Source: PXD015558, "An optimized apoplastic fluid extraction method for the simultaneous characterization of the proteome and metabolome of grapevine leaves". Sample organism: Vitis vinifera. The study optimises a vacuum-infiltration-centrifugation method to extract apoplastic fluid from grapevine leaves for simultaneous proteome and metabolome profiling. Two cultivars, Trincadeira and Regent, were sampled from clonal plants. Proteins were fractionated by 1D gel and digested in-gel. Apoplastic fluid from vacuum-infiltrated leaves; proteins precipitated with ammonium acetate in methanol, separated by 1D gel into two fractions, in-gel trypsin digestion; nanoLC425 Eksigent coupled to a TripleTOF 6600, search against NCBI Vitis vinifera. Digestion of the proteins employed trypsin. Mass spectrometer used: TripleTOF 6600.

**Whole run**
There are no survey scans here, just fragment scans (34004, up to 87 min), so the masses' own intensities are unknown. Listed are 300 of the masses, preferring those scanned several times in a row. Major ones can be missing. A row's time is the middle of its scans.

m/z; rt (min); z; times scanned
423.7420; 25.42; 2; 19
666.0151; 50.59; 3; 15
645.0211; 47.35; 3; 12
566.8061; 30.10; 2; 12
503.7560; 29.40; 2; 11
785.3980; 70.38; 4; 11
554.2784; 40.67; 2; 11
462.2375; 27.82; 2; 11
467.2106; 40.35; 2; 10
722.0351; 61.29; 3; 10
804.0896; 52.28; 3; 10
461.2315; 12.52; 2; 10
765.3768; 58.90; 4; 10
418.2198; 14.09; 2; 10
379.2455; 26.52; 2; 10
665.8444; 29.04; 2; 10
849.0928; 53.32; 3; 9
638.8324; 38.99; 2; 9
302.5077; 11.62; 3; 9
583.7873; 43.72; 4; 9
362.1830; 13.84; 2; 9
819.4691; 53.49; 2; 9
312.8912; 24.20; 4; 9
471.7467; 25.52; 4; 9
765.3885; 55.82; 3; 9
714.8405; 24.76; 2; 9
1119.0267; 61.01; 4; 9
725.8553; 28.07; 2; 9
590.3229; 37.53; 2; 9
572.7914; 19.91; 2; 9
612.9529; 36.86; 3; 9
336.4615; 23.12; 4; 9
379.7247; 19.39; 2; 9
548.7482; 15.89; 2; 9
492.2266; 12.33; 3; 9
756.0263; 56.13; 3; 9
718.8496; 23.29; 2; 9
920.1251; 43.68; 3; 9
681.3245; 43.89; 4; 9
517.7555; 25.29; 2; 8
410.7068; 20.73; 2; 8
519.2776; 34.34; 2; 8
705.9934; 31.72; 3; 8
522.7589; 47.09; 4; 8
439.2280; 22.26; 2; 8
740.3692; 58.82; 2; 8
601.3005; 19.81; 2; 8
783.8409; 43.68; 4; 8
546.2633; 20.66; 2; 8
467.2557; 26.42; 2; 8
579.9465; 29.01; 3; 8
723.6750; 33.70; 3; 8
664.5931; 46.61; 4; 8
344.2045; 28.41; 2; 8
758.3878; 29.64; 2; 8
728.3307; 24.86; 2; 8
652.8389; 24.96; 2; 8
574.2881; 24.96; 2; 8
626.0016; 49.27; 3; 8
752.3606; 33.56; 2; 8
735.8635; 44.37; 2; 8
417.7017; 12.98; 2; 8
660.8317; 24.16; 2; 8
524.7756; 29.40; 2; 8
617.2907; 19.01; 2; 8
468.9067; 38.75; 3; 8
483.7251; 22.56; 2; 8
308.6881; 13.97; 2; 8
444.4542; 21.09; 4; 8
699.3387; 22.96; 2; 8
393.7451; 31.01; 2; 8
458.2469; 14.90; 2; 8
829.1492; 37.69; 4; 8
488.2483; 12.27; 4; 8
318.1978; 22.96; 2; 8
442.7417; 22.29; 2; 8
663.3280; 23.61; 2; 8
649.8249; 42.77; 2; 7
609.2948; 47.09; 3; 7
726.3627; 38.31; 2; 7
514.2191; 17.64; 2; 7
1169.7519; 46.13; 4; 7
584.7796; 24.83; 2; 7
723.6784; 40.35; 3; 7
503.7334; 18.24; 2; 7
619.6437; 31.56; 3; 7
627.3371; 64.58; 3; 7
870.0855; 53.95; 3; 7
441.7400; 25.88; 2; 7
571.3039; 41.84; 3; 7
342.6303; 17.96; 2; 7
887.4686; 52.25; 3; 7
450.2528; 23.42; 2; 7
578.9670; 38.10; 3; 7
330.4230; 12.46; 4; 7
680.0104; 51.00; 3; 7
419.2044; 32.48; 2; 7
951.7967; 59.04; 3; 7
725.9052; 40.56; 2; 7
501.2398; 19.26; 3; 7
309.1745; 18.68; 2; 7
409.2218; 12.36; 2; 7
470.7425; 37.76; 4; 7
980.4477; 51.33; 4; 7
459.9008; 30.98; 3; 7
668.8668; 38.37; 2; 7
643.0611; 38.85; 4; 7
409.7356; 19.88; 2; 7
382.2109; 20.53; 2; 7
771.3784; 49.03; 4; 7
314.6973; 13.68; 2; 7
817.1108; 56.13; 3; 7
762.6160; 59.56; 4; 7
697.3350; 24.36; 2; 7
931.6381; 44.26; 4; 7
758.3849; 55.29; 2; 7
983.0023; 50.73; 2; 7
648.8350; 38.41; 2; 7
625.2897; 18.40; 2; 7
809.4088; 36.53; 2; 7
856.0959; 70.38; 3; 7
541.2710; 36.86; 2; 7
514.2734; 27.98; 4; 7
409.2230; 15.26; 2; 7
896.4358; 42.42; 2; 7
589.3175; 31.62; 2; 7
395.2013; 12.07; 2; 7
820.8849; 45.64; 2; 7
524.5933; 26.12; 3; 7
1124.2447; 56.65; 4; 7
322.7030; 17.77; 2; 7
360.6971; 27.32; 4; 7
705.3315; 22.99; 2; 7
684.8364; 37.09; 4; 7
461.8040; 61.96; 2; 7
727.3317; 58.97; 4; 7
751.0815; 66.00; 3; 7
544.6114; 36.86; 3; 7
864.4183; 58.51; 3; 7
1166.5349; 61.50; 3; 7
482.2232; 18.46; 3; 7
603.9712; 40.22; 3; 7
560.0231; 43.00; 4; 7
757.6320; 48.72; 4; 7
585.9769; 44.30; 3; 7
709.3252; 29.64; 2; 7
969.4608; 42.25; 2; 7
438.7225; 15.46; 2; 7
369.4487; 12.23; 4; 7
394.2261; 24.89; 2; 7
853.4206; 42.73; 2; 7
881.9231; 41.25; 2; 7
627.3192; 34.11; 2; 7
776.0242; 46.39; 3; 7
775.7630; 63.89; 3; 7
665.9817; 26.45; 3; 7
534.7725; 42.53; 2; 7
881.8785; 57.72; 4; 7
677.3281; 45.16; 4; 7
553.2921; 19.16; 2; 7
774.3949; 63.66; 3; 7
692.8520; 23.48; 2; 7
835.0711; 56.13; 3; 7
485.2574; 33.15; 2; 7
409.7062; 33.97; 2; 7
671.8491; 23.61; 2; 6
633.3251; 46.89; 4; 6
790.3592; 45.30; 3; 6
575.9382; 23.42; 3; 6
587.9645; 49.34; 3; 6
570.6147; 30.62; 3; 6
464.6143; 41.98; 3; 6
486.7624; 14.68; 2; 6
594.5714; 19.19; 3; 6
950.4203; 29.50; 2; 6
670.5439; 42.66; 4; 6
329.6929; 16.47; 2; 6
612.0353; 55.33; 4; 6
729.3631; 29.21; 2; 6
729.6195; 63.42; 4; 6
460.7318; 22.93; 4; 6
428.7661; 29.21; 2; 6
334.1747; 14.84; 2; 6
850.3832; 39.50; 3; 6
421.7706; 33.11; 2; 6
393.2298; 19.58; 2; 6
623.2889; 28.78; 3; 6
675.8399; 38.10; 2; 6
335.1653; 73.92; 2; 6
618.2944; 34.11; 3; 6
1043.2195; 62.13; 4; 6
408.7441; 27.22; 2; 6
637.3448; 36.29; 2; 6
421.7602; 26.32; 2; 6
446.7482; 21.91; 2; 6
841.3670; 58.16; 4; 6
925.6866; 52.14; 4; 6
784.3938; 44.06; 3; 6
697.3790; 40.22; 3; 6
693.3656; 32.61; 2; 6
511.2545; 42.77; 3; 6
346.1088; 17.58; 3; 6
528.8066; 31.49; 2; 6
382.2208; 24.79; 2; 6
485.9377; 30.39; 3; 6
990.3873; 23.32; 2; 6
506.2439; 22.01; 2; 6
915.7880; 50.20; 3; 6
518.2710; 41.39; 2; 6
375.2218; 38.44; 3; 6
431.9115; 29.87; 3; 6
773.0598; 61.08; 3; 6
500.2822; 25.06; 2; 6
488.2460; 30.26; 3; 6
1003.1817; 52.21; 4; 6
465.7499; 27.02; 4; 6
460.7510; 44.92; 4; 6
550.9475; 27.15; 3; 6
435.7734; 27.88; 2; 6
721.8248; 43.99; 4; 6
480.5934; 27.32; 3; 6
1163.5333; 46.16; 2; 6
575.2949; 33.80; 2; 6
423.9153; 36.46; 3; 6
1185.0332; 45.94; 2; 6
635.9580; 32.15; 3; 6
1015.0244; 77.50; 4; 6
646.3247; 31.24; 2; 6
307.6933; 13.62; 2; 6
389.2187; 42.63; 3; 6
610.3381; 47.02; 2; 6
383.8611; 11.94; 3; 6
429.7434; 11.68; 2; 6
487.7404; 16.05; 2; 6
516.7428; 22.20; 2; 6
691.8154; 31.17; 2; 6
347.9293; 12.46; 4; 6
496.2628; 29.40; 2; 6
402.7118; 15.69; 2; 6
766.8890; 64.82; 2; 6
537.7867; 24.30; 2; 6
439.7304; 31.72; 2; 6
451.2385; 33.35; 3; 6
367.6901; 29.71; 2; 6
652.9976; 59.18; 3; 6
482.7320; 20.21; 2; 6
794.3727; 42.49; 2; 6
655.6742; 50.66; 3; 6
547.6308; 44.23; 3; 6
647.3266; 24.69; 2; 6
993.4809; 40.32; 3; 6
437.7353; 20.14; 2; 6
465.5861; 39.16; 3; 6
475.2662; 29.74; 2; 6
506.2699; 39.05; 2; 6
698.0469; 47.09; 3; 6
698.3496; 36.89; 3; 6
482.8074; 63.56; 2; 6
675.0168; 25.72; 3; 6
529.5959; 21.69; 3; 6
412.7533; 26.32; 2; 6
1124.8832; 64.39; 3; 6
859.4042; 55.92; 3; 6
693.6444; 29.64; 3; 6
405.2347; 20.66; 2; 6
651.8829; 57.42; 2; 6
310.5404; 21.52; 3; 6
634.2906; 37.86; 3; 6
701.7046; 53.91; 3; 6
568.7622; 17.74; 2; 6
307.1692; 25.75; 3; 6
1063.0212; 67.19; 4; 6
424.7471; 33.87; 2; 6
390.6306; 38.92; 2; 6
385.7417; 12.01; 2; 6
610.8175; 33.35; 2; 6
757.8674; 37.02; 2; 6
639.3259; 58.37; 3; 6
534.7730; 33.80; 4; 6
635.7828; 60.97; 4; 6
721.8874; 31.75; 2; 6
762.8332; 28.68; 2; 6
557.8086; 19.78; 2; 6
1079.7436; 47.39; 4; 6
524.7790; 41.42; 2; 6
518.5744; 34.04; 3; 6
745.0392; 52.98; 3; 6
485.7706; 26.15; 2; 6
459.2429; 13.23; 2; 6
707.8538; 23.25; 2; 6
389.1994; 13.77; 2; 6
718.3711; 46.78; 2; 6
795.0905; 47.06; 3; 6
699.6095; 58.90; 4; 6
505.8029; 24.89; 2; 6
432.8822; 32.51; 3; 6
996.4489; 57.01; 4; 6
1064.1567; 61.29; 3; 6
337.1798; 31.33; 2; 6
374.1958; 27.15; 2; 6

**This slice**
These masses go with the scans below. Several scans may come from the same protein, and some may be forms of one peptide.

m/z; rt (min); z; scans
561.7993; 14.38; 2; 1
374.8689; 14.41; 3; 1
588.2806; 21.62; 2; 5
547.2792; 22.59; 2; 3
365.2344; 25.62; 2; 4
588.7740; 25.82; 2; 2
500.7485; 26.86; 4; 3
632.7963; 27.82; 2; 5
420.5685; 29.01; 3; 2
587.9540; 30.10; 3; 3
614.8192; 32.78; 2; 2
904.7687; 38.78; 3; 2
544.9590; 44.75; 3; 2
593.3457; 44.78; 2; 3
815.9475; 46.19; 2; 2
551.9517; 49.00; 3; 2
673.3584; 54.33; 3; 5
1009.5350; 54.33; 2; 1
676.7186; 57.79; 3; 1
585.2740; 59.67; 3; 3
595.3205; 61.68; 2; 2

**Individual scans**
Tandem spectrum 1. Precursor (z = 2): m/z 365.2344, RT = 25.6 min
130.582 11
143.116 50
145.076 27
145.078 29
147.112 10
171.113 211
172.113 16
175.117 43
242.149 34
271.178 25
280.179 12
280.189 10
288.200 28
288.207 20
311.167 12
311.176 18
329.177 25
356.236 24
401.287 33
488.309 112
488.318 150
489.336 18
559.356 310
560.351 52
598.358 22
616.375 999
Ranked matches:
  LGASLLR | 30%
  LGASILR | 30%
  IGASLIR | 30%
Mass alone cannot separate the I and L versions.
Protein: Peroxidase (VITISV_022438, A5BJV8)
Peak labels for the leading candidate: {"a2": 143.116, "b2": 171.113, "b2 iso1": 172.113, "y1": 175.117, "b3": 242.149, "y2-NH3": 271.178, "y5²⁺": 280.179, "y2": 288.200, "b4-H2O": 311.167, "b4": 329.177, "y3": 401.287, "y4": 488.318, "y5": 559.356, "y5 iso1": 560.351, "y6-H2O": 598.358, "y6": 616.375}

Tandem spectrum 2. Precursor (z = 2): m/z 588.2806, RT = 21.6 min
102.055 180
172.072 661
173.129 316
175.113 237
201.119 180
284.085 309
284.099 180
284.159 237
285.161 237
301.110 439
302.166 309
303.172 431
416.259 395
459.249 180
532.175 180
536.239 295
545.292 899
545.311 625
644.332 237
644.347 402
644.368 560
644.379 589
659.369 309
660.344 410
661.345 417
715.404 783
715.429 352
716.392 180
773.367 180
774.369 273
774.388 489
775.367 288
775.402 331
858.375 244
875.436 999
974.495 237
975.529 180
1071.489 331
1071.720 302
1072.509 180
Ranked matches:
  NGEC(cam)AVELQR | 99%
Protein: GDSL esterase/lipase (VvCHDh000070_5, A0A438C0S5)
Peak labels: {"imm. E": 102.055, "b2": 172.072, "y1": 175.113, "b3-NH3": 284.085, "y2-H2O": 285.161, "b3": 301.110, "y2": 303.172, "y3": 416.259, "b5": 532.175, "y4": 545.311, "y5": 644.368, "y6": 715.404, "y7": 875.436}

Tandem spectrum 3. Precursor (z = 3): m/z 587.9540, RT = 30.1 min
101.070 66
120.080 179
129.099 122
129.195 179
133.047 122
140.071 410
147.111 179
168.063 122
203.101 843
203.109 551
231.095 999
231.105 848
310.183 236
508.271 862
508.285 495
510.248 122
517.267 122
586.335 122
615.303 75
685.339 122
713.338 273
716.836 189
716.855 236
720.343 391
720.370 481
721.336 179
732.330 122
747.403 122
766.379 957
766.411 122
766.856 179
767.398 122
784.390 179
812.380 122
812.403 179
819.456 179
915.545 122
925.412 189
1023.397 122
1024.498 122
Ranked matches:
  TEVGFSQGHVPDPTYK | 90%
Protein: peptide-methionine (S)-S-oxide reductase (VIT_17s0000g09780, F6GTP8)
Peak labels: {"imm. Q": 101.070, "imm. F": 120.080, "y1-H2O": 129.099, "y1": 147.111, "a2": 203.101, "b2": 231.095, "y2": 310.183, "y4": 508.271, "y13²⁺": 716.855, "y6": 720.343, "y6 iso1": 721.336, "b7-NH3": 732.330, "y14²⁺": 766.379, "y7": 819.456, "b9-H2O": 925.412, "b10-H2O": 1024.498}

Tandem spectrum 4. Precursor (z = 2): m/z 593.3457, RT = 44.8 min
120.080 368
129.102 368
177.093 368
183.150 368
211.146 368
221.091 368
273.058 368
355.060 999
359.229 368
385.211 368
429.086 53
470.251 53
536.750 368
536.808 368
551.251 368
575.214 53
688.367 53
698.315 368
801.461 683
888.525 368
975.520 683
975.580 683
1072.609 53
Ranked matches:
  LPSSLSELALR | 99%
Protein: Uncharacterized protein (VIT_03s0180g00090, F6I5Y7)
Peak labels: {"a2": 183.150, "b2": 211.146, "b4": 385.211, "y10²⁺": 536.808, "y8": 888.525, "y10": 1072.609}

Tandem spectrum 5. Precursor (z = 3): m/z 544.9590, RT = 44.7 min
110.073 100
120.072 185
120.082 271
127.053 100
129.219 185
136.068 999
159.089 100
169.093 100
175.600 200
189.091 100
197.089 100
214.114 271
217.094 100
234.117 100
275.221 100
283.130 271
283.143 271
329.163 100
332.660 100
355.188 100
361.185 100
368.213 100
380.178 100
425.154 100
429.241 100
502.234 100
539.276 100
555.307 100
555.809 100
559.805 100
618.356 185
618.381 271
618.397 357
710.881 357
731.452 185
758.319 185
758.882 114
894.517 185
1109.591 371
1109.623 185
Ranked matches:
  VNFYTNYLTELKK | 99%
Protein: Beta-glucosidase 44 (VitviT2T_025794, A0ABY9DKA8)
Peak labels: {"imm. F": 120.082, "b2-NH3": 197.089, "b2": 214.114, "b3": 361.185, "precursor-NH3³⁺": 539.276, "y9²⁺": 555.307, "y9²⁺ iso1": 555.809, "y5": 618.381, "y6": 731.452, "y12-NH3²⁺": 758.882, "y7": 894.517, "y9": 1109.623}

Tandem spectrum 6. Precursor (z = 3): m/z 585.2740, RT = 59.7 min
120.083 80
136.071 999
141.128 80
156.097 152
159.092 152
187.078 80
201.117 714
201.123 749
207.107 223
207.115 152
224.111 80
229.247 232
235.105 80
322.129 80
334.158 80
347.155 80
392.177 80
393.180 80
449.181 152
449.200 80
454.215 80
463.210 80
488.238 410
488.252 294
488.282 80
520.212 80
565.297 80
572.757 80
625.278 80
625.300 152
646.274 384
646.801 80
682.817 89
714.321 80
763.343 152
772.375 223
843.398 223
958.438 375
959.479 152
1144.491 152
Ranked matches:
  DIYAFWDAFHPSER | 99%
Protein: GDSL esterase/lipase (VvCHDh000070_5, A0A438C0S5)
Peak labels: {"imm. F": 120.083, "imm. W": 159.092, "a2": 201.123, "int. YA-CO": 207.107, "int. YA": 235.105, "b3": 392.177, "int. FWD": 449.181, "b4": 463.210, "y4": 488.252, "int. AFWD": 520.212, "y9²⁺": 572.757, "y5": 625.300, "y10²⁺": 646.274, "y12²⁺": 763.343, "y6": 772.375, "y7": 843.398, "y8": 958.438, "y9": 1144.491}

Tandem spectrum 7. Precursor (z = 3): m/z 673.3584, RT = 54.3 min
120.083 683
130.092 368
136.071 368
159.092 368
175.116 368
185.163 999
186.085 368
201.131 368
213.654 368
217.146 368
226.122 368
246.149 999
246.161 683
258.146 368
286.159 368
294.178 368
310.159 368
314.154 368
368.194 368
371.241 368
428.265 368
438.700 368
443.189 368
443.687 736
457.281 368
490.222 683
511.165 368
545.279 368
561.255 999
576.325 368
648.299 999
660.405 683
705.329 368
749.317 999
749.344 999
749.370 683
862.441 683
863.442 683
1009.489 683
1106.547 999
Ranked matches:
  VLLSLGGAGGSPFLTSAEDAR | 90%
Protein: chitinase (CHIA_9, A0A438JLL1)
Peak labels: {"imm. F": 120.083, "y1": 175.116, "a2": 185.163, "int. GGA": 186.085, "y2": 246.161, "int. SLG": 258.146, "y4": 490.222, "y10-NH3²⁺": 545.279, "y5": 561.255, "y6": 648.299, "y7": 749.344, "y8": 862.441, "y8 iso1": 863.442, "y9": 1009.489, "y10": 1106.547}

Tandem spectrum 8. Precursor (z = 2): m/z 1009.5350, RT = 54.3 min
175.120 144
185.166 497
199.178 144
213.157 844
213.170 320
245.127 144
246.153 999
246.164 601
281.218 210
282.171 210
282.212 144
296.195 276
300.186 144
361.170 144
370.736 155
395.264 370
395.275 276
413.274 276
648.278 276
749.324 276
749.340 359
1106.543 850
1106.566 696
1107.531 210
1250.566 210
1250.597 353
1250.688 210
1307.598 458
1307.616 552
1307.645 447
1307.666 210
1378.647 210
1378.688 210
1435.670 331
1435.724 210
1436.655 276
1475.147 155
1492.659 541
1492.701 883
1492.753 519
Same neutral mass as scan 7, at another charge and at about the same time. Shared peaks include scan 7's y1, y2, y7 and y10.
Ranked matches:
  VLLSLGGAGGSPFLTSAEDAR | 99%
Protein: chitinase (CHIA_9, A0A438JLL1)
Peak labels: {"y1": 175.120, "a2": 185.166, "b2": 213.157, "int. PF": 245.127, "y2": 246.153, "b4-H2O": 395.264, "b4": 413.274, "y6": 648.278, "y7": 749.340, "y10": 1106.543, "y10 iso1": 1107.531, "y12": 1250.597, "y13": 1307.616, "y14": 1378.647, "y15": 1435.670, "y15 iso1": 1436.655, "y16": 1492.701}

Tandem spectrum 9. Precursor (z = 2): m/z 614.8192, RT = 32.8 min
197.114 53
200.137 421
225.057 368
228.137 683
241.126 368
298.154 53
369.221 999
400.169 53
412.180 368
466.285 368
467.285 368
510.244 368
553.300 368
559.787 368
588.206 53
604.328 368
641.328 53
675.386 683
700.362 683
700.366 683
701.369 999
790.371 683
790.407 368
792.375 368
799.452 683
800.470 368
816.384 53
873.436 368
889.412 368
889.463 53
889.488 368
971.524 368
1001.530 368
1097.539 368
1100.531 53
Ranked matches:
  LGGDSVFSPPPR | 95%
Protein: Peptidase A1 domain-containing protein (VitviT2T_000232, A0ABY9BD83)
Peak labels: {"a3": 200.137, "b3": 228.137, "y3": 369.221, "b5-H2O": 412.180, "y4": 466.285, "y5": 553.300, "y6": 700.366, "y7": 799.452, "y9": 1001.530, "y11-H2O": 1097.539}

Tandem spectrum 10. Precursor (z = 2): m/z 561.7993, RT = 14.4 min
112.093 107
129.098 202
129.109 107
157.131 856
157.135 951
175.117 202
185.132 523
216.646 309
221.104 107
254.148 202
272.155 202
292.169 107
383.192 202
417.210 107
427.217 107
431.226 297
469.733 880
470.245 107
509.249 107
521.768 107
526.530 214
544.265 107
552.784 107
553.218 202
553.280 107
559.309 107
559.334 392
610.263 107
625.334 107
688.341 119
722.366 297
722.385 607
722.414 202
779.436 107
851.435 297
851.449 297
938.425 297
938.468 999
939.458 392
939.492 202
Ranked matches:
  ALSEYKQQR | 99%
Protein: chitinase (CHIA_9, A0A438JLL1)
Peak labels: {"a2": 157.135, "y1": 175.117, "b2": 185.132, "b3-H2O": 254.148, "b3": 272.155, "b4-H2O": 383.192, "y6-H2O²⁺": 417.210, "y3": 431.226, "y7²⁺": 469.733, "precursor-H2O²⁺": 552.784, "precursor-NH3²⁺": 553.280, "y4": 559.334, "y5": 722.385, "y6": 851.435, "y7": 938.468, "y7 iso1": 939.458}

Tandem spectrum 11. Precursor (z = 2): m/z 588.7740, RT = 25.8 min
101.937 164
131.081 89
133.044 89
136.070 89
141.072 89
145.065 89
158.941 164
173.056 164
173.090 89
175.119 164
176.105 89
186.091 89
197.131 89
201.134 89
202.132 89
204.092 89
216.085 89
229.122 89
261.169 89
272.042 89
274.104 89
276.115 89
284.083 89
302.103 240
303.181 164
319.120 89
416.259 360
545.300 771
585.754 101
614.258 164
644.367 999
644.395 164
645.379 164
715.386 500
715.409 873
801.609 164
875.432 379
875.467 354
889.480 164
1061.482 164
Against scan 2, this peptide measures about 0.99 Da heavier. Recurring here: that scan's y1, y2, y3, y4, y5, y6 and y7. Shifted by that mass: scan 2's b2 to 173.056, b3 to 302.103.
Ranked matches:
  N(deam)GEC(cam)AVELQR | 99%
Protein: GDSL esterase/lipase (VvCHDh000070_5, A0A438C0S5)
Peak labels: {"imm. C(cam)": 133.044, "a2": 145.065, "b2": 173.056, "y1": 175.119, "a3": 274.104, "b3-H2O": 284.083, "b3": 302.103, "y2": 303.181, "y3": 416.259, "y4": 545.300, "y5": 644.367, "y5 iso1": 645.379, "y6": 715.409, "y7": 875.432, "y9": 1061.482}

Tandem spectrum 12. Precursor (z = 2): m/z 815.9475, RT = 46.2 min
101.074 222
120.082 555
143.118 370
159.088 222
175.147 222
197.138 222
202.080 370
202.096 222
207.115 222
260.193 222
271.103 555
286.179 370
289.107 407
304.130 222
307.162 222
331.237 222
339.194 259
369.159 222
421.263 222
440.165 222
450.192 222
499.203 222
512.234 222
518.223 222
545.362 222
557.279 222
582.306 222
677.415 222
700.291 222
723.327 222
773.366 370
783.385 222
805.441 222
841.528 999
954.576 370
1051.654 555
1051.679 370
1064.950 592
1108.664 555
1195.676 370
Ranked matches:
  SNSFSGPLPQAITAIK | 99%
Protein: Uncharacterized protein (VIT_03s0180g00090, F6I5Y7)
Peak labels: {"imm. F": 120.082, "b2": 202.080, "y2": 260.193, "b3-H2O": 271.103, "int. AIT": 286.179, "b3": 289.107, "y3": 331.237, "y8²⁺": 421.263, "y5": 545.362, "b8-NH3": 773.366, "y8": 841.528, "y9": 954.576, "y10": 1051.654, "y11": 1108.664, "y12": 1195.676}

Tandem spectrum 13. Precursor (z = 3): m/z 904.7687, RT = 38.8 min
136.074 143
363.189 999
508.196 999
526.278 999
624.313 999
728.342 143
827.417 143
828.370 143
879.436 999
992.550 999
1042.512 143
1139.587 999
Ranked matches:
  GLLHSDQQLFNGGSTDSQVTTYSTR | 90%
Protein: peroxidase (PNC1_6, A0A438DZJ5)
Peak labels: {"imm. Y": 136.074, "y3": 363.189, "y4": 526.278, "y6": 728.342, "y7": 827.417, "b8": 879.436, "b9": 992.550, "y9": 1042.512, "b10": 1139.587}

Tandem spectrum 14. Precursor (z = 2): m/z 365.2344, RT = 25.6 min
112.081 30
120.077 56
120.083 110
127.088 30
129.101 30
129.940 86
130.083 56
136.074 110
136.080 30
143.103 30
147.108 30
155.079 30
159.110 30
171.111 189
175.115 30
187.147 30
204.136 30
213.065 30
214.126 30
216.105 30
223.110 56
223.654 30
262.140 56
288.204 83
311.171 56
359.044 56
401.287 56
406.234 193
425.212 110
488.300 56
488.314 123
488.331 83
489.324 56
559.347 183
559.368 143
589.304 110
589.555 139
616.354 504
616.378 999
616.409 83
Ranked matches:
  LGASLLR | 30%
  LGASILR | 30%
  IGASLIR | 30%
Mass alone cannot separate the I and L versions.
Protein: Peroxidase (VITISV_022438, A5BJV8)
Peak labels for the leading candidate: {"b2": 171.111, "y1": 175.115, "y2": 288.204, "b4-H2O": 311.171, "y3": 401.287, "y4": 488.314, "y4 iso1": 489.324, "y5": 559.347, "y6": 616.378}

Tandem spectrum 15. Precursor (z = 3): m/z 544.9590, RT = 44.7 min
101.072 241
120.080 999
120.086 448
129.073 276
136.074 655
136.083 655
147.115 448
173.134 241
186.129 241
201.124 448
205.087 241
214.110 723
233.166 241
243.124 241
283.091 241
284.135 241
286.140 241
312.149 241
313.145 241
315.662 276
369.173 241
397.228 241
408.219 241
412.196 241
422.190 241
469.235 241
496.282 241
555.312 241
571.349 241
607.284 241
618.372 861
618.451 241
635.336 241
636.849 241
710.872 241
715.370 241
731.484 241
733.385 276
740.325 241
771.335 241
Same precursor as scan 5 and at about the same time. Recurring here: that scan's b2, y5 and y9²⁺.
Ranked matches:
  VNFYTNYLTELKK | 99%
Protein: Beta-glucosidase 44 (VitviT2T_025794, A0ABY9DKA8)
Peak labels: {"imm. F": 120.080, "imm. Y": 136.074, "y1": 147.115, "a2": 186.129, "b2": 214.110, "y8-NH3²⁺": 496.282, "y9²⁺": 555.312, "b5-H2O": 607.284, "y5": 618.372, "y10²⁺": 636.849, "y6": 731.484}

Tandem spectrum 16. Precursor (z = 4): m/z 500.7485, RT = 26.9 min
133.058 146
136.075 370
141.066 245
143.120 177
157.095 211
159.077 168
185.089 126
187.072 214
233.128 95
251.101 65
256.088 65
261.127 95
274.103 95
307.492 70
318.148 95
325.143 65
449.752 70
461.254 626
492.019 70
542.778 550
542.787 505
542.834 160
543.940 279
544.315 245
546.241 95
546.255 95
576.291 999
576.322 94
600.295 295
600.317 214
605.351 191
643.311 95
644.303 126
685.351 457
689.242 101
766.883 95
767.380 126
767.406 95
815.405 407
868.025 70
Ranked matches:
  ADSPPYGIDYPTHRPTGR | 90%
Protein: GDSL esterase/lipase (VvCHDh000070_5, A0A438C0S5)
Peak labels: {"imm. Y": 136.075, "int. SP-CO": 157.095, "a2": 159.077, "int. SP": 185.089, "b2": 187.072, "int. PY-CO": 233.128, "b3-H2O": 256.088, "int. PY": 261.127, "b3": 274.103, "int. PYG": 318.148, "y8²⁺": 461.254, "y9²⁺": 542.787, "y14³⁺": 543.940, "int. PYGID": 546.255, "y15³⁺": 576.291, "y10²⁺": 600.295, "int. PPYGID": 643.311, "y12²⁺": 685.351, "y13²⁺": 766.883, "y13²⁺ iso1": 767.380, "y14²⁺": 815.405}

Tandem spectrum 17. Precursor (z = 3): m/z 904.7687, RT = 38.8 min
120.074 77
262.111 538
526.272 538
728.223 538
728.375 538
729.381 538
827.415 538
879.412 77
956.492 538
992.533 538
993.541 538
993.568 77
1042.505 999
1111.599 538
Same precursor as scan 13 and at about the same time. Shared peaks include that scan's b9, y4, y7 and y9.
Ranked matches:
  GLLHSDQQLFNGGSTDSQVTTYSTR | 90%
Protein: peroxidase (PNC1_6, A0A438DZJ5)
Peak labels: {"y4": 526.272, "y6": 728.375, "y7": 827.415, "b8": 879.412, "b9": 992.533, "b9 iso1": 993.541, "y9": 1042.505}

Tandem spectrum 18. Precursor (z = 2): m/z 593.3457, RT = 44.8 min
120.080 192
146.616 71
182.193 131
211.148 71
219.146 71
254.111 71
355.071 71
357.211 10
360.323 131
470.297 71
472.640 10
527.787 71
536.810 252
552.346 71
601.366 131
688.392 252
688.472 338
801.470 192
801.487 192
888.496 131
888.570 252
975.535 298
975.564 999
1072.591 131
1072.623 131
Same precursor as scan 4 and at about the same time. Recurring here: scan 4's b2, y10 and y10²⁺.
Ranked matches:
  LPSSLSELALR | 99%
Protein: Uncharacterized protein (VIT_03s0180g00090, F6I5Y7)
Peak labels: {"b2": 211.148, "y10-H2O²⁺": 527.787, "y10²⁺": 536.810, "y5": 601.366, "y6": 688.392, "y7": 801.487, "y8": 888.496, "y9": 975.535, "y10": 1072.591}

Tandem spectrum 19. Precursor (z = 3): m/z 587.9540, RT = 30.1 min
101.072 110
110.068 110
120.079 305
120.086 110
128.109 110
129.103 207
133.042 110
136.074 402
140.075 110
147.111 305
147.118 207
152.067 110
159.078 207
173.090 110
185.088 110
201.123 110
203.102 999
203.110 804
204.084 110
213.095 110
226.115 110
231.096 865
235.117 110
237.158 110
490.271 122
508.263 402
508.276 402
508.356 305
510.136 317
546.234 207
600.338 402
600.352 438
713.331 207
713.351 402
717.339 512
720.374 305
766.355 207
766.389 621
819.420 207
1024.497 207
The same precursor as scan 3 and at about the same time. The peaks in common include scan 3's b2, y1, y4 and y14²⁺.
Ranked matches:
  TEVGFSQGHVPDPTYK | 90%
Protein: peptide-methionine (S)-S-oxide reductase (VIT_17s0000g09780, F6GTP8)
Peak labels: {"imm. Q": 101.072, "imm. F": 120.079, "y1-H2O": 129.103, "imm. Y": 136.074, "y1": 147.111, "a2": 203.102, "b2-H2O": 213.095, "b2": 231.096, "y4-H2O": 490.271, "y4": 508.276, "y6": 720.374, "y14²⁺": 766.389, "y7": 819.420, "b10-H2O": 1024.497}

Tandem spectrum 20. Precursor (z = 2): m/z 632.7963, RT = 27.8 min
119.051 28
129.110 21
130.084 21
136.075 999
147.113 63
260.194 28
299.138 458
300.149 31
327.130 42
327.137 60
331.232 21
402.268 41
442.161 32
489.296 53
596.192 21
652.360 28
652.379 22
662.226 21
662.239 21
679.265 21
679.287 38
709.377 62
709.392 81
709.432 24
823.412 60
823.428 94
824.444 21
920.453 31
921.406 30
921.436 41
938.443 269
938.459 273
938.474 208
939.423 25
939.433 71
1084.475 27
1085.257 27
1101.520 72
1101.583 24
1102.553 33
Ranked matches:
  YYDNGYSAAIK | 99%
Protein: chitinase (CHIA_9, A0A438JLL1)
Peak labels: {"y1-NH3": 130.084, "imm. Y": 136.075, "y1": 147.113, "y2": 260.194, "a2": 299.138, "b2": 327.137, "y3": 331.232, "y4": 402.268, "b3": 442.161, "y5": 489.296, "b5-NH3": 596.192, "y6": 652.360, "y7": 709.392, "y8": 823.428, "y8 iso1": 824.444, "y9-H2O": 920.453, "y9-NH3": 921.436, "y9": 938.459, "y10-NH3": 1084.475, "y10": 1101.520}

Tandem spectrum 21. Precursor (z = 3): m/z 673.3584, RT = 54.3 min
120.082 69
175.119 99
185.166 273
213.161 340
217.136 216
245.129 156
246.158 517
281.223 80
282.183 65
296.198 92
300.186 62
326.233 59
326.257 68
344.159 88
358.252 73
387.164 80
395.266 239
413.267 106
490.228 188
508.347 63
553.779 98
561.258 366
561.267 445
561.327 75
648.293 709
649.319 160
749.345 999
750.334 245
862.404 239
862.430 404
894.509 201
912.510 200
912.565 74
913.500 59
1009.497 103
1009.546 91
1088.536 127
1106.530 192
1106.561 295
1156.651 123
Same precursor as scan 7 and at about the same time. Recurring here: that scan's y2, y4, y5, y6, y7, y8, y9 and y10.
Ranked matches:
  VLLSLGGAGGSPFLTSAEDAR | 99%
Protein: chitinase (CHIA_9, A0A438JLL1)
Peak labels: {"imm. F": 120.082, "y1": 175.119, "a2": 185.166, "b2": 213.161, "int. PF-CO": 217.136, "int. PF": 245.129, "y2": 246.158, "y3-NH3": 344.159, "b4-H2O": 395.266, "b4": 413.267, "y4": 490.228, "b5-H2O": 508.347, "y10²⁺": 553.779, "y5": 561.267, "y6": 648.293, "y7": 749.345, "y8": 862.430, "b11-H2O": 894.509, "b11": 912.510, "b11 iso1": 913.500, "y9": 1009.497, "precursor²⁺": 1009.546, "y10-H2O": 1088.536, "y10": 1106.561, "b13": 1156.651}

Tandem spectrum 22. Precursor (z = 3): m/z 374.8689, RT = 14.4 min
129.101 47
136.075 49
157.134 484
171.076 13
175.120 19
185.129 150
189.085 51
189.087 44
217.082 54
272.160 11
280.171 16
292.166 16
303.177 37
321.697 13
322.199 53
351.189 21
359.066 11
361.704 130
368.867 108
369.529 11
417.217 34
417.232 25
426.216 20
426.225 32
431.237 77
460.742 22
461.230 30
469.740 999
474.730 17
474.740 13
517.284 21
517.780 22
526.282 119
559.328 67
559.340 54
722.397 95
Same neutral mass as scan 10, at another charge and at about the same time. The peaks in common include that scan's b2, b3, y1, y3, y4, y5 and y7²⁺.
Ranked matches:
  ALSEYKQQR | 99%
Protein: chitinase (CHIA_9, A0A438JLL1)
Peak labels: {"imm. Y": 136.075, "a2": 157.134, "y1": 175.120, "b2": 185.129, "int. SE-CO": 189.087, "int. SE": 217.082, "b3": 272.160, "y4²⁺": 280.171, "int. YK": 292.166, "y2": 303.177, "y8³⁺": 351.189, "y5²⁺": 361.704, "precursor-H2O³⁺": 368.867, "y6-H2O²⁺": 417.217, "y6²⁺": 426.225, "y3": 431.237, "y7-H2O²⁺": 460.742, "y7-NH3²⁺": 461.230, "y7²⁺": 469.740, "b8²⁺": 474.740, "y8-H2O²⁺": 517.284, "y8-H2O²⁺ iso1": 517.780, "y8²⁺": 526.282, "y4": 559.328, "y5": 722.397}

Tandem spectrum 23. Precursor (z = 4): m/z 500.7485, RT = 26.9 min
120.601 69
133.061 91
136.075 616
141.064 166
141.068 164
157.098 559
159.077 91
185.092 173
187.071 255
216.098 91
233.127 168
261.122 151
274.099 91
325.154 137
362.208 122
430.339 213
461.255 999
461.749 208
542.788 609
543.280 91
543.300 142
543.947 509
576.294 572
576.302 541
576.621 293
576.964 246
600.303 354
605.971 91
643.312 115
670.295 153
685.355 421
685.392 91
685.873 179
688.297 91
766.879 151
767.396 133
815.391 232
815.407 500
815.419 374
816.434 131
Same precursor as scan 16 and at about the same time. Shared peaks include that scan's y8²⁺, y9²⁺, y10²⁺, y12²⁺, y13²⁺, y14²⁺, y14³⁺ and y15³⁺.
Ranked matches:
  ADSPPYGIDYPTHRPTGR | 99%
Protein: GDSL esterase/lipase (VvCHDh000070_5, A0A438C0S5)
Peak labels: {"imm. Y": 136.075, "int. SP-CO": 157.098, "a2": 159.077, "int. SP": 185.092, "b2": 187.071, "int. PY-CO": 233.127, "int. PY": 261.122, "b3": 274.099, "y6²⁺": 362.208, "y8²⁺": 461.255, "y8²⁺ iso1": 461.749, "y9²⁺": 542.788, "y9²⁺ iso1": 543.300, "y14³⁺": 543.947, "y15³⁺": 576.294, "y15³⁺ iso1": 576.621, "y15³⁺ iso2": 576.964, "y10²⁺": 600.303, "int. PPYGID": 643.312, "b7-H2O": 670.295, "y12²⁺": 685.355, "b7": 688.297, "y13²⁺": 766.879, "y14²⁺": 815.407}

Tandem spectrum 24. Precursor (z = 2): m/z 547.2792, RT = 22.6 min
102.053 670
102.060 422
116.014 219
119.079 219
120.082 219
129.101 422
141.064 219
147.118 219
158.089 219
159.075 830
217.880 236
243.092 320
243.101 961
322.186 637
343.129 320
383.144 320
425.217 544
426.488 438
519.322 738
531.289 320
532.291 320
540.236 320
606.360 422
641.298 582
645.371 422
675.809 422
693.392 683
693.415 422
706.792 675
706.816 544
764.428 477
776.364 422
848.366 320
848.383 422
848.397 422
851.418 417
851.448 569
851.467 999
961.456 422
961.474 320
Ranked matches:
  (ac)-AESASSPFKK | 99%
Protein: Dienelactone hydrolase domain-containing protein (VitviT2T_017793, A0ABY9CVH9)
Peak labels: {"imm. E": 102.053, "imm. F": 120.082, "y1-H2O": 129.101, "y1": 147.118, "b2": 243.101, "b4-H2O": 383.144, "y4": 519.322, "y5": 606.360, "y6": 693.392, "y7": 764.428, "y8": 851.467}

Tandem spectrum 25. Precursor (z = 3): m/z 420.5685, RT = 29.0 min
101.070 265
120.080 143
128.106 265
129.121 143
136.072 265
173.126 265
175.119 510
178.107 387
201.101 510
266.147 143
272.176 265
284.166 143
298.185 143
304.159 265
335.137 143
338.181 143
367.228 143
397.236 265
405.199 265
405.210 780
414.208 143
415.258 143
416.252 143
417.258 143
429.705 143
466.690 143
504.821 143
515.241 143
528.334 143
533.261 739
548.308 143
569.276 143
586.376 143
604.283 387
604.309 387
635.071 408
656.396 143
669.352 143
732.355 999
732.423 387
Ranked matches:
  VTTLIGAAQTER | 99%
Protein: GDSL esterase/lipase (VvCHDh000070_5, A0A438C0S5)
Peak labels: {"imm. Q": 101.070, "a2": 173.126, "y1": 175.119, "b3-H2O": 284.166, "y2": 304.159, "y6²⁺": 338.181, "b4-H2O": 397.236, "y3": 405.210, "y8-H2O²⁺": 414.208, "b4": 415.258, "y4-H2O": 515.241, "b5": 528.334, "y4": 533.261, "y5": 604.309, "b7": 656.396, "y7": 732.355}

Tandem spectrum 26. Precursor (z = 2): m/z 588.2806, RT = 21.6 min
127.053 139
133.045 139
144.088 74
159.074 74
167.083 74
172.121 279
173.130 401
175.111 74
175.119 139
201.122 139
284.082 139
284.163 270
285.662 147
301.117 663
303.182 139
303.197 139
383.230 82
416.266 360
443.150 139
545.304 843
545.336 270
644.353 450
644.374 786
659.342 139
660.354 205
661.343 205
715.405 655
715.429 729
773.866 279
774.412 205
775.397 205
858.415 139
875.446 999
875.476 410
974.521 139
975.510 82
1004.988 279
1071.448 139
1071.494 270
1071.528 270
The same precursor as scan 2 and at about the same time. Recurring here: scan 2's b3, y1, y3, y4, y5, y6 and y7.
Ranked matches:
  NGEC(cam)AVELQR | 99%
Protein: GDSL esterase/lipase (VvCHDh000070_5, A0A438C0S5)
Peak labels: {"imm. C(cam)": 133.045, "y1": 175.119, "b3-NH3": 284.082, "b3": 301.117, "y2": 303.182, "y3": 416.266, "b4-H2O": 443.150, "y4": 545.304, "y5": 644.374, "y6": 715.405, "y7-NH3": 858.415, "y7": 875.446}

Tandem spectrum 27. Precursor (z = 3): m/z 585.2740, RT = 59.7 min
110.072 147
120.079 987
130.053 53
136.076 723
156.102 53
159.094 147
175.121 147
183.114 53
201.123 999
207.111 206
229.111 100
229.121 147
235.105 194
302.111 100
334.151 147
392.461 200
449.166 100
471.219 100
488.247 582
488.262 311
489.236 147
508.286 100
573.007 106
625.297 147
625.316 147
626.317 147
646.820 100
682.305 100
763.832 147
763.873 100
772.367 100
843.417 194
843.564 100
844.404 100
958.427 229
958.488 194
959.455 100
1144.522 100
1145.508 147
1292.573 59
Same precursor as scan 6 and at about the same time. The peaks in common include scan 6's y4, y5, y6, y7 and y8.
Ranked matches:
  DIYAFWDAFHPSER | 99%
Protein: GDSL esterase/lipase (VvCHDh000070_5, A0A438C0S5)
Peak labels: {"imm. H": 110.072, "imm. F": 120.079, "imm. Y": 136.076, "imm. W": 159.094, "y1": 175.121, "a2": 201.123, "int. YA-CO": 207.111, "b2": 229.121, "int. YA": 235.105, "int. WD": 302.111, "int. FW": 334.151, "y4-NH3": 471.219, "y4": 488.247, "y5": 625.297, "b11²⁺": 682.305, "y6": 772.367, "y7": 843.417, "y8": 958.427, "y9": 1144.522}

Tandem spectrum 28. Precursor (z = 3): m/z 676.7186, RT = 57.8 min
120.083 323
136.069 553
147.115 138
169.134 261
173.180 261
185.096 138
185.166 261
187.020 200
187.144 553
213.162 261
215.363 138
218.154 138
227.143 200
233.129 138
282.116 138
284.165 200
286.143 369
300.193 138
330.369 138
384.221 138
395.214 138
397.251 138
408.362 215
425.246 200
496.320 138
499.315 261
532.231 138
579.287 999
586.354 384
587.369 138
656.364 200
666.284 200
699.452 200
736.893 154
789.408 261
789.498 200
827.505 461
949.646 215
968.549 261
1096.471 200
Ranked matches:
  VISITLDPAGYAGALSPAIAK | 90%
Protein: Uncharacterized protein (VIT_03s0180g00090, F6I5Y7)
Peak labels: {"y1": 147.115, "a2": 185.166, "b2": 213.162, "y2": 218.154, "b3": 300.193, "b5-H2O": 496.320, "y5": 499.315, "y6": 586.354, "y7": 699.452, "y9": 827.505}

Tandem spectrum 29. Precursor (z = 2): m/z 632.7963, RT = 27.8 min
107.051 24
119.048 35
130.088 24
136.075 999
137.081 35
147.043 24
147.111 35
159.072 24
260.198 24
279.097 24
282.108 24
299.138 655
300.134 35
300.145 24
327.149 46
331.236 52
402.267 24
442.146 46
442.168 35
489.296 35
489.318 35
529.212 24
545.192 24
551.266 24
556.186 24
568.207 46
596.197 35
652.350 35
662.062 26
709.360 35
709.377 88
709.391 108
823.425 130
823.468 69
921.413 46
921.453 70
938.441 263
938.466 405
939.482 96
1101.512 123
The same precursor as scan 20 and at about the same time. The peaks in common include that scan's y3, y4, y5, y6, y7, y8, y9 and y10.
Ranked matches:
  YYDNGYSAAIK | 99%
Protein: chitinase (CHIA_9, A0A438JLL1)
Peak labels: {"y1-NH3": 130.088, "imm. Y": 136.075, "imm. Y iso1": 137.081, "y1": 147.111, "int. SA": 159.072, "y2": 260.198, "int. YD": 279.097, "a2": 299.138, "a2 iso1": 300.145, "y3": 331.236, "y4": 402.267, "b3": 442.168, "y5": 489.296, "y10²⁺": 551.266, "b4": 556.186, "b5-NH3": 596.197, "y6": 652.350, "y7": 709.391, "y8": 823.425, "y9-NH3": 921.413, "y9": 938.466, "y9 iso1": 939.482, "y10": 1101.512}

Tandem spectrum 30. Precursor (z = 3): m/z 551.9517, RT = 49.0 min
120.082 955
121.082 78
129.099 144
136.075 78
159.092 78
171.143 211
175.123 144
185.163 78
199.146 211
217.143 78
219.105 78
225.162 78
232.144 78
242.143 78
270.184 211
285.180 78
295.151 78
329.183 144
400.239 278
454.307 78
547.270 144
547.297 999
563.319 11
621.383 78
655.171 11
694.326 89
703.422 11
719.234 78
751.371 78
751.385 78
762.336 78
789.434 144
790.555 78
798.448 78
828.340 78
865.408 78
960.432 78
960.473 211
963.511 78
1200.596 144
Ranked matches:
  VVAALGYDNGFFAPGR | 99%
Protein: Beta-glucosidase 44 (VitviT2T_025794, A0ABY9DKA8)
Peak labels: {"imm. F": 120.082, "imm. Y": 136.075, "a2": 171.143, "y1": 175.123, "b2": 199.146, "y2": 232.144, "b3": 270.184, "int. FF": 295.151, "y3": 329.183, "y4": 400.239, "b5": 454.307, "y5": 547.297, "y7": 751.385, "b8": 789.434, "y8": 865.408, "b10": 960.473, "y11": 1200.596}

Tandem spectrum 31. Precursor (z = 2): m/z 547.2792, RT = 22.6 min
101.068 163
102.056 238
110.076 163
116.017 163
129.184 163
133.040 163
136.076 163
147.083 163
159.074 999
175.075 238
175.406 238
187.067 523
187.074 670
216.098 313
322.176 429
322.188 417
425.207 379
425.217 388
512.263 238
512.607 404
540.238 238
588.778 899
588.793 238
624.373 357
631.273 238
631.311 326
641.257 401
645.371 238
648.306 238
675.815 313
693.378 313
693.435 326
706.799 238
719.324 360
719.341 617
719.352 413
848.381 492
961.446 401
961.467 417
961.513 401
Ranked matches:
  (ac)-AESASSPFKK | 25%
  AESASSPFKK(ac) | 20%
  AESASSPFK(ac)K | 10%
Localization is not certain.
Protein: Dienelactone hydrolase domain-containing protein (VitviT2T_017793, A0ABY9CVH9), if the peptide is right
Peak labels for the leading candidate: {"imm. E": 102.056, "y6": 693.378}

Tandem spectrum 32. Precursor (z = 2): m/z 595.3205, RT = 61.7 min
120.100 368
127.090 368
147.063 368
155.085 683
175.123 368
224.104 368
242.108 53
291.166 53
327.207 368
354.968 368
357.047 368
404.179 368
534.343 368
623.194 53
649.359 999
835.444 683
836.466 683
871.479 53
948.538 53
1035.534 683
Ranked matches:
  GPSIWDVFIR | 99%
Protein: Beta-glucosidase 44 (VitviT2T_025794, A0ABY9DKA8)
Peak labels: {"a2": 127.090, "b2": 155.085, "y1": 175.123, "b3-H2O": 224.104, "b3": 242.108, "y4": 534.343, "y5": 649.359, "y6": 835.444, "y7": 948.538, "y8": 1035.534}

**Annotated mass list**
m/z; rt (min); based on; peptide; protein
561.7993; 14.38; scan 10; ALSEYKQQR; chitinase (A0A438JLL1)
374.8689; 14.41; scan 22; ALSEYKQQR; chitinase (A0A438JLL1)
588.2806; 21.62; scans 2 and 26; NGEC(cam)AVELQR; GDSL esterase/lipase (A0A438C0S5)
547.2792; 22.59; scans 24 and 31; (ac)-AESASSPFKK; Dienelactone hydrolase domain-containing protein (A0ABY9CVH9)
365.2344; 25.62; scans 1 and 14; LGASLLR (I or L uncertain); Peroxidase (A5BJV8)
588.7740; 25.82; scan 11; N(deam)GEC(cam)AVELQR; GDSL esterase/lipase (A0A438C0S5)
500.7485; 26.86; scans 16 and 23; ADSPPYGIDYPTHRPTGR; GDSL esterase/lipase (A0A438C0S5)
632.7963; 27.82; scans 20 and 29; YYDNGYSAAIK; chitinase (A0A438JLL1)
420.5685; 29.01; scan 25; VTTLIGAAQTER; GDSL esterase/lipase (A0A438C0S5)
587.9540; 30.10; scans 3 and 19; TEVGFSQGHVPDPTYK; peptide-methionine (S)-S-oxide reductase (F6GTP8)
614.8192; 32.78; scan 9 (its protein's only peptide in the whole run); LGGDSVFSPPPR; Peptidase A1 domain-containing protein (A0ABY9BD83) (rests on one peptide)
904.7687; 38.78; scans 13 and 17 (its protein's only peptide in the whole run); GLLHSDQQLFNGGSTDSQVTTYSTR; peroxidase (A0A438DZJ5) (rests on one peptide)
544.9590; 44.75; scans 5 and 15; VNFYTNYLTELKK; Beta-glucosidase 44 (A0ABY9DKA8)
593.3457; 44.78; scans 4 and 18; LPSSLSELALR; Uncharacterized protein (F6I5Y7)
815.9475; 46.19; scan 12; SNSFSGPLPQAITAIK; Uncharacterized protein (F6I5Y7)
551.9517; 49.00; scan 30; VVAALGYDNGFFAPGR; Beta-glucosidase 44 (A0ABY9DKA8)
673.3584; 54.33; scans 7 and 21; VLLSLGGAGGSPFLTSAEDAR; chitinase (A0A438JLL1)
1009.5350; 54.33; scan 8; VLLSLGGAGGSPFLTSAEDAR; chitinase (A0A438JLL1)
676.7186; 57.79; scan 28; VISITLDPAGYAGALSPAIAK; Uncharacterized protein (F6I5Y7)
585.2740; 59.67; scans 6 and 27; DIYAFWDAFHPSER; GDSL esterase/lipase (A0A438C0S5)
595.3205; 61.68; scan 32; GPSIWDVFIR; Beta-glucosidase 44 (A0ABY9DKA8)

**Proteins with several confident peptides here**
- Scans 2, 6, 11, 16, 23, 25, 26 and 27: 4 peptides of GDSL esterase/lipase (VvCHDh000070_5, A0A438C0S5). These scans cover residues 56-73, 173-184, 265-274 and 350-363 of its 395 residues.
- Scans 4, 12, 18 and 28: 3 peptides of Uncharacterized protein (VIT_03s0180g00090, F6I5Y7). These scans cover residues 145-165, 200-215 and 258-268 of its 446 residues.
- Scans 5, 15, 30 and 32: 3 peptides of Beta-glucosidase 44 (VitviT2T_025794, A0ABY9DKA8). These scans cover residues 67-76, 206-221 and 435-447 of its 507 residues.
- Scans 7, 8, 10, 20, 21, 22 and 29: 3 peptides of chitinase (CHIA_9, A0A438JLL1). These scans cover residues 96-116, 162-170 and 276-286 of its 289 residues.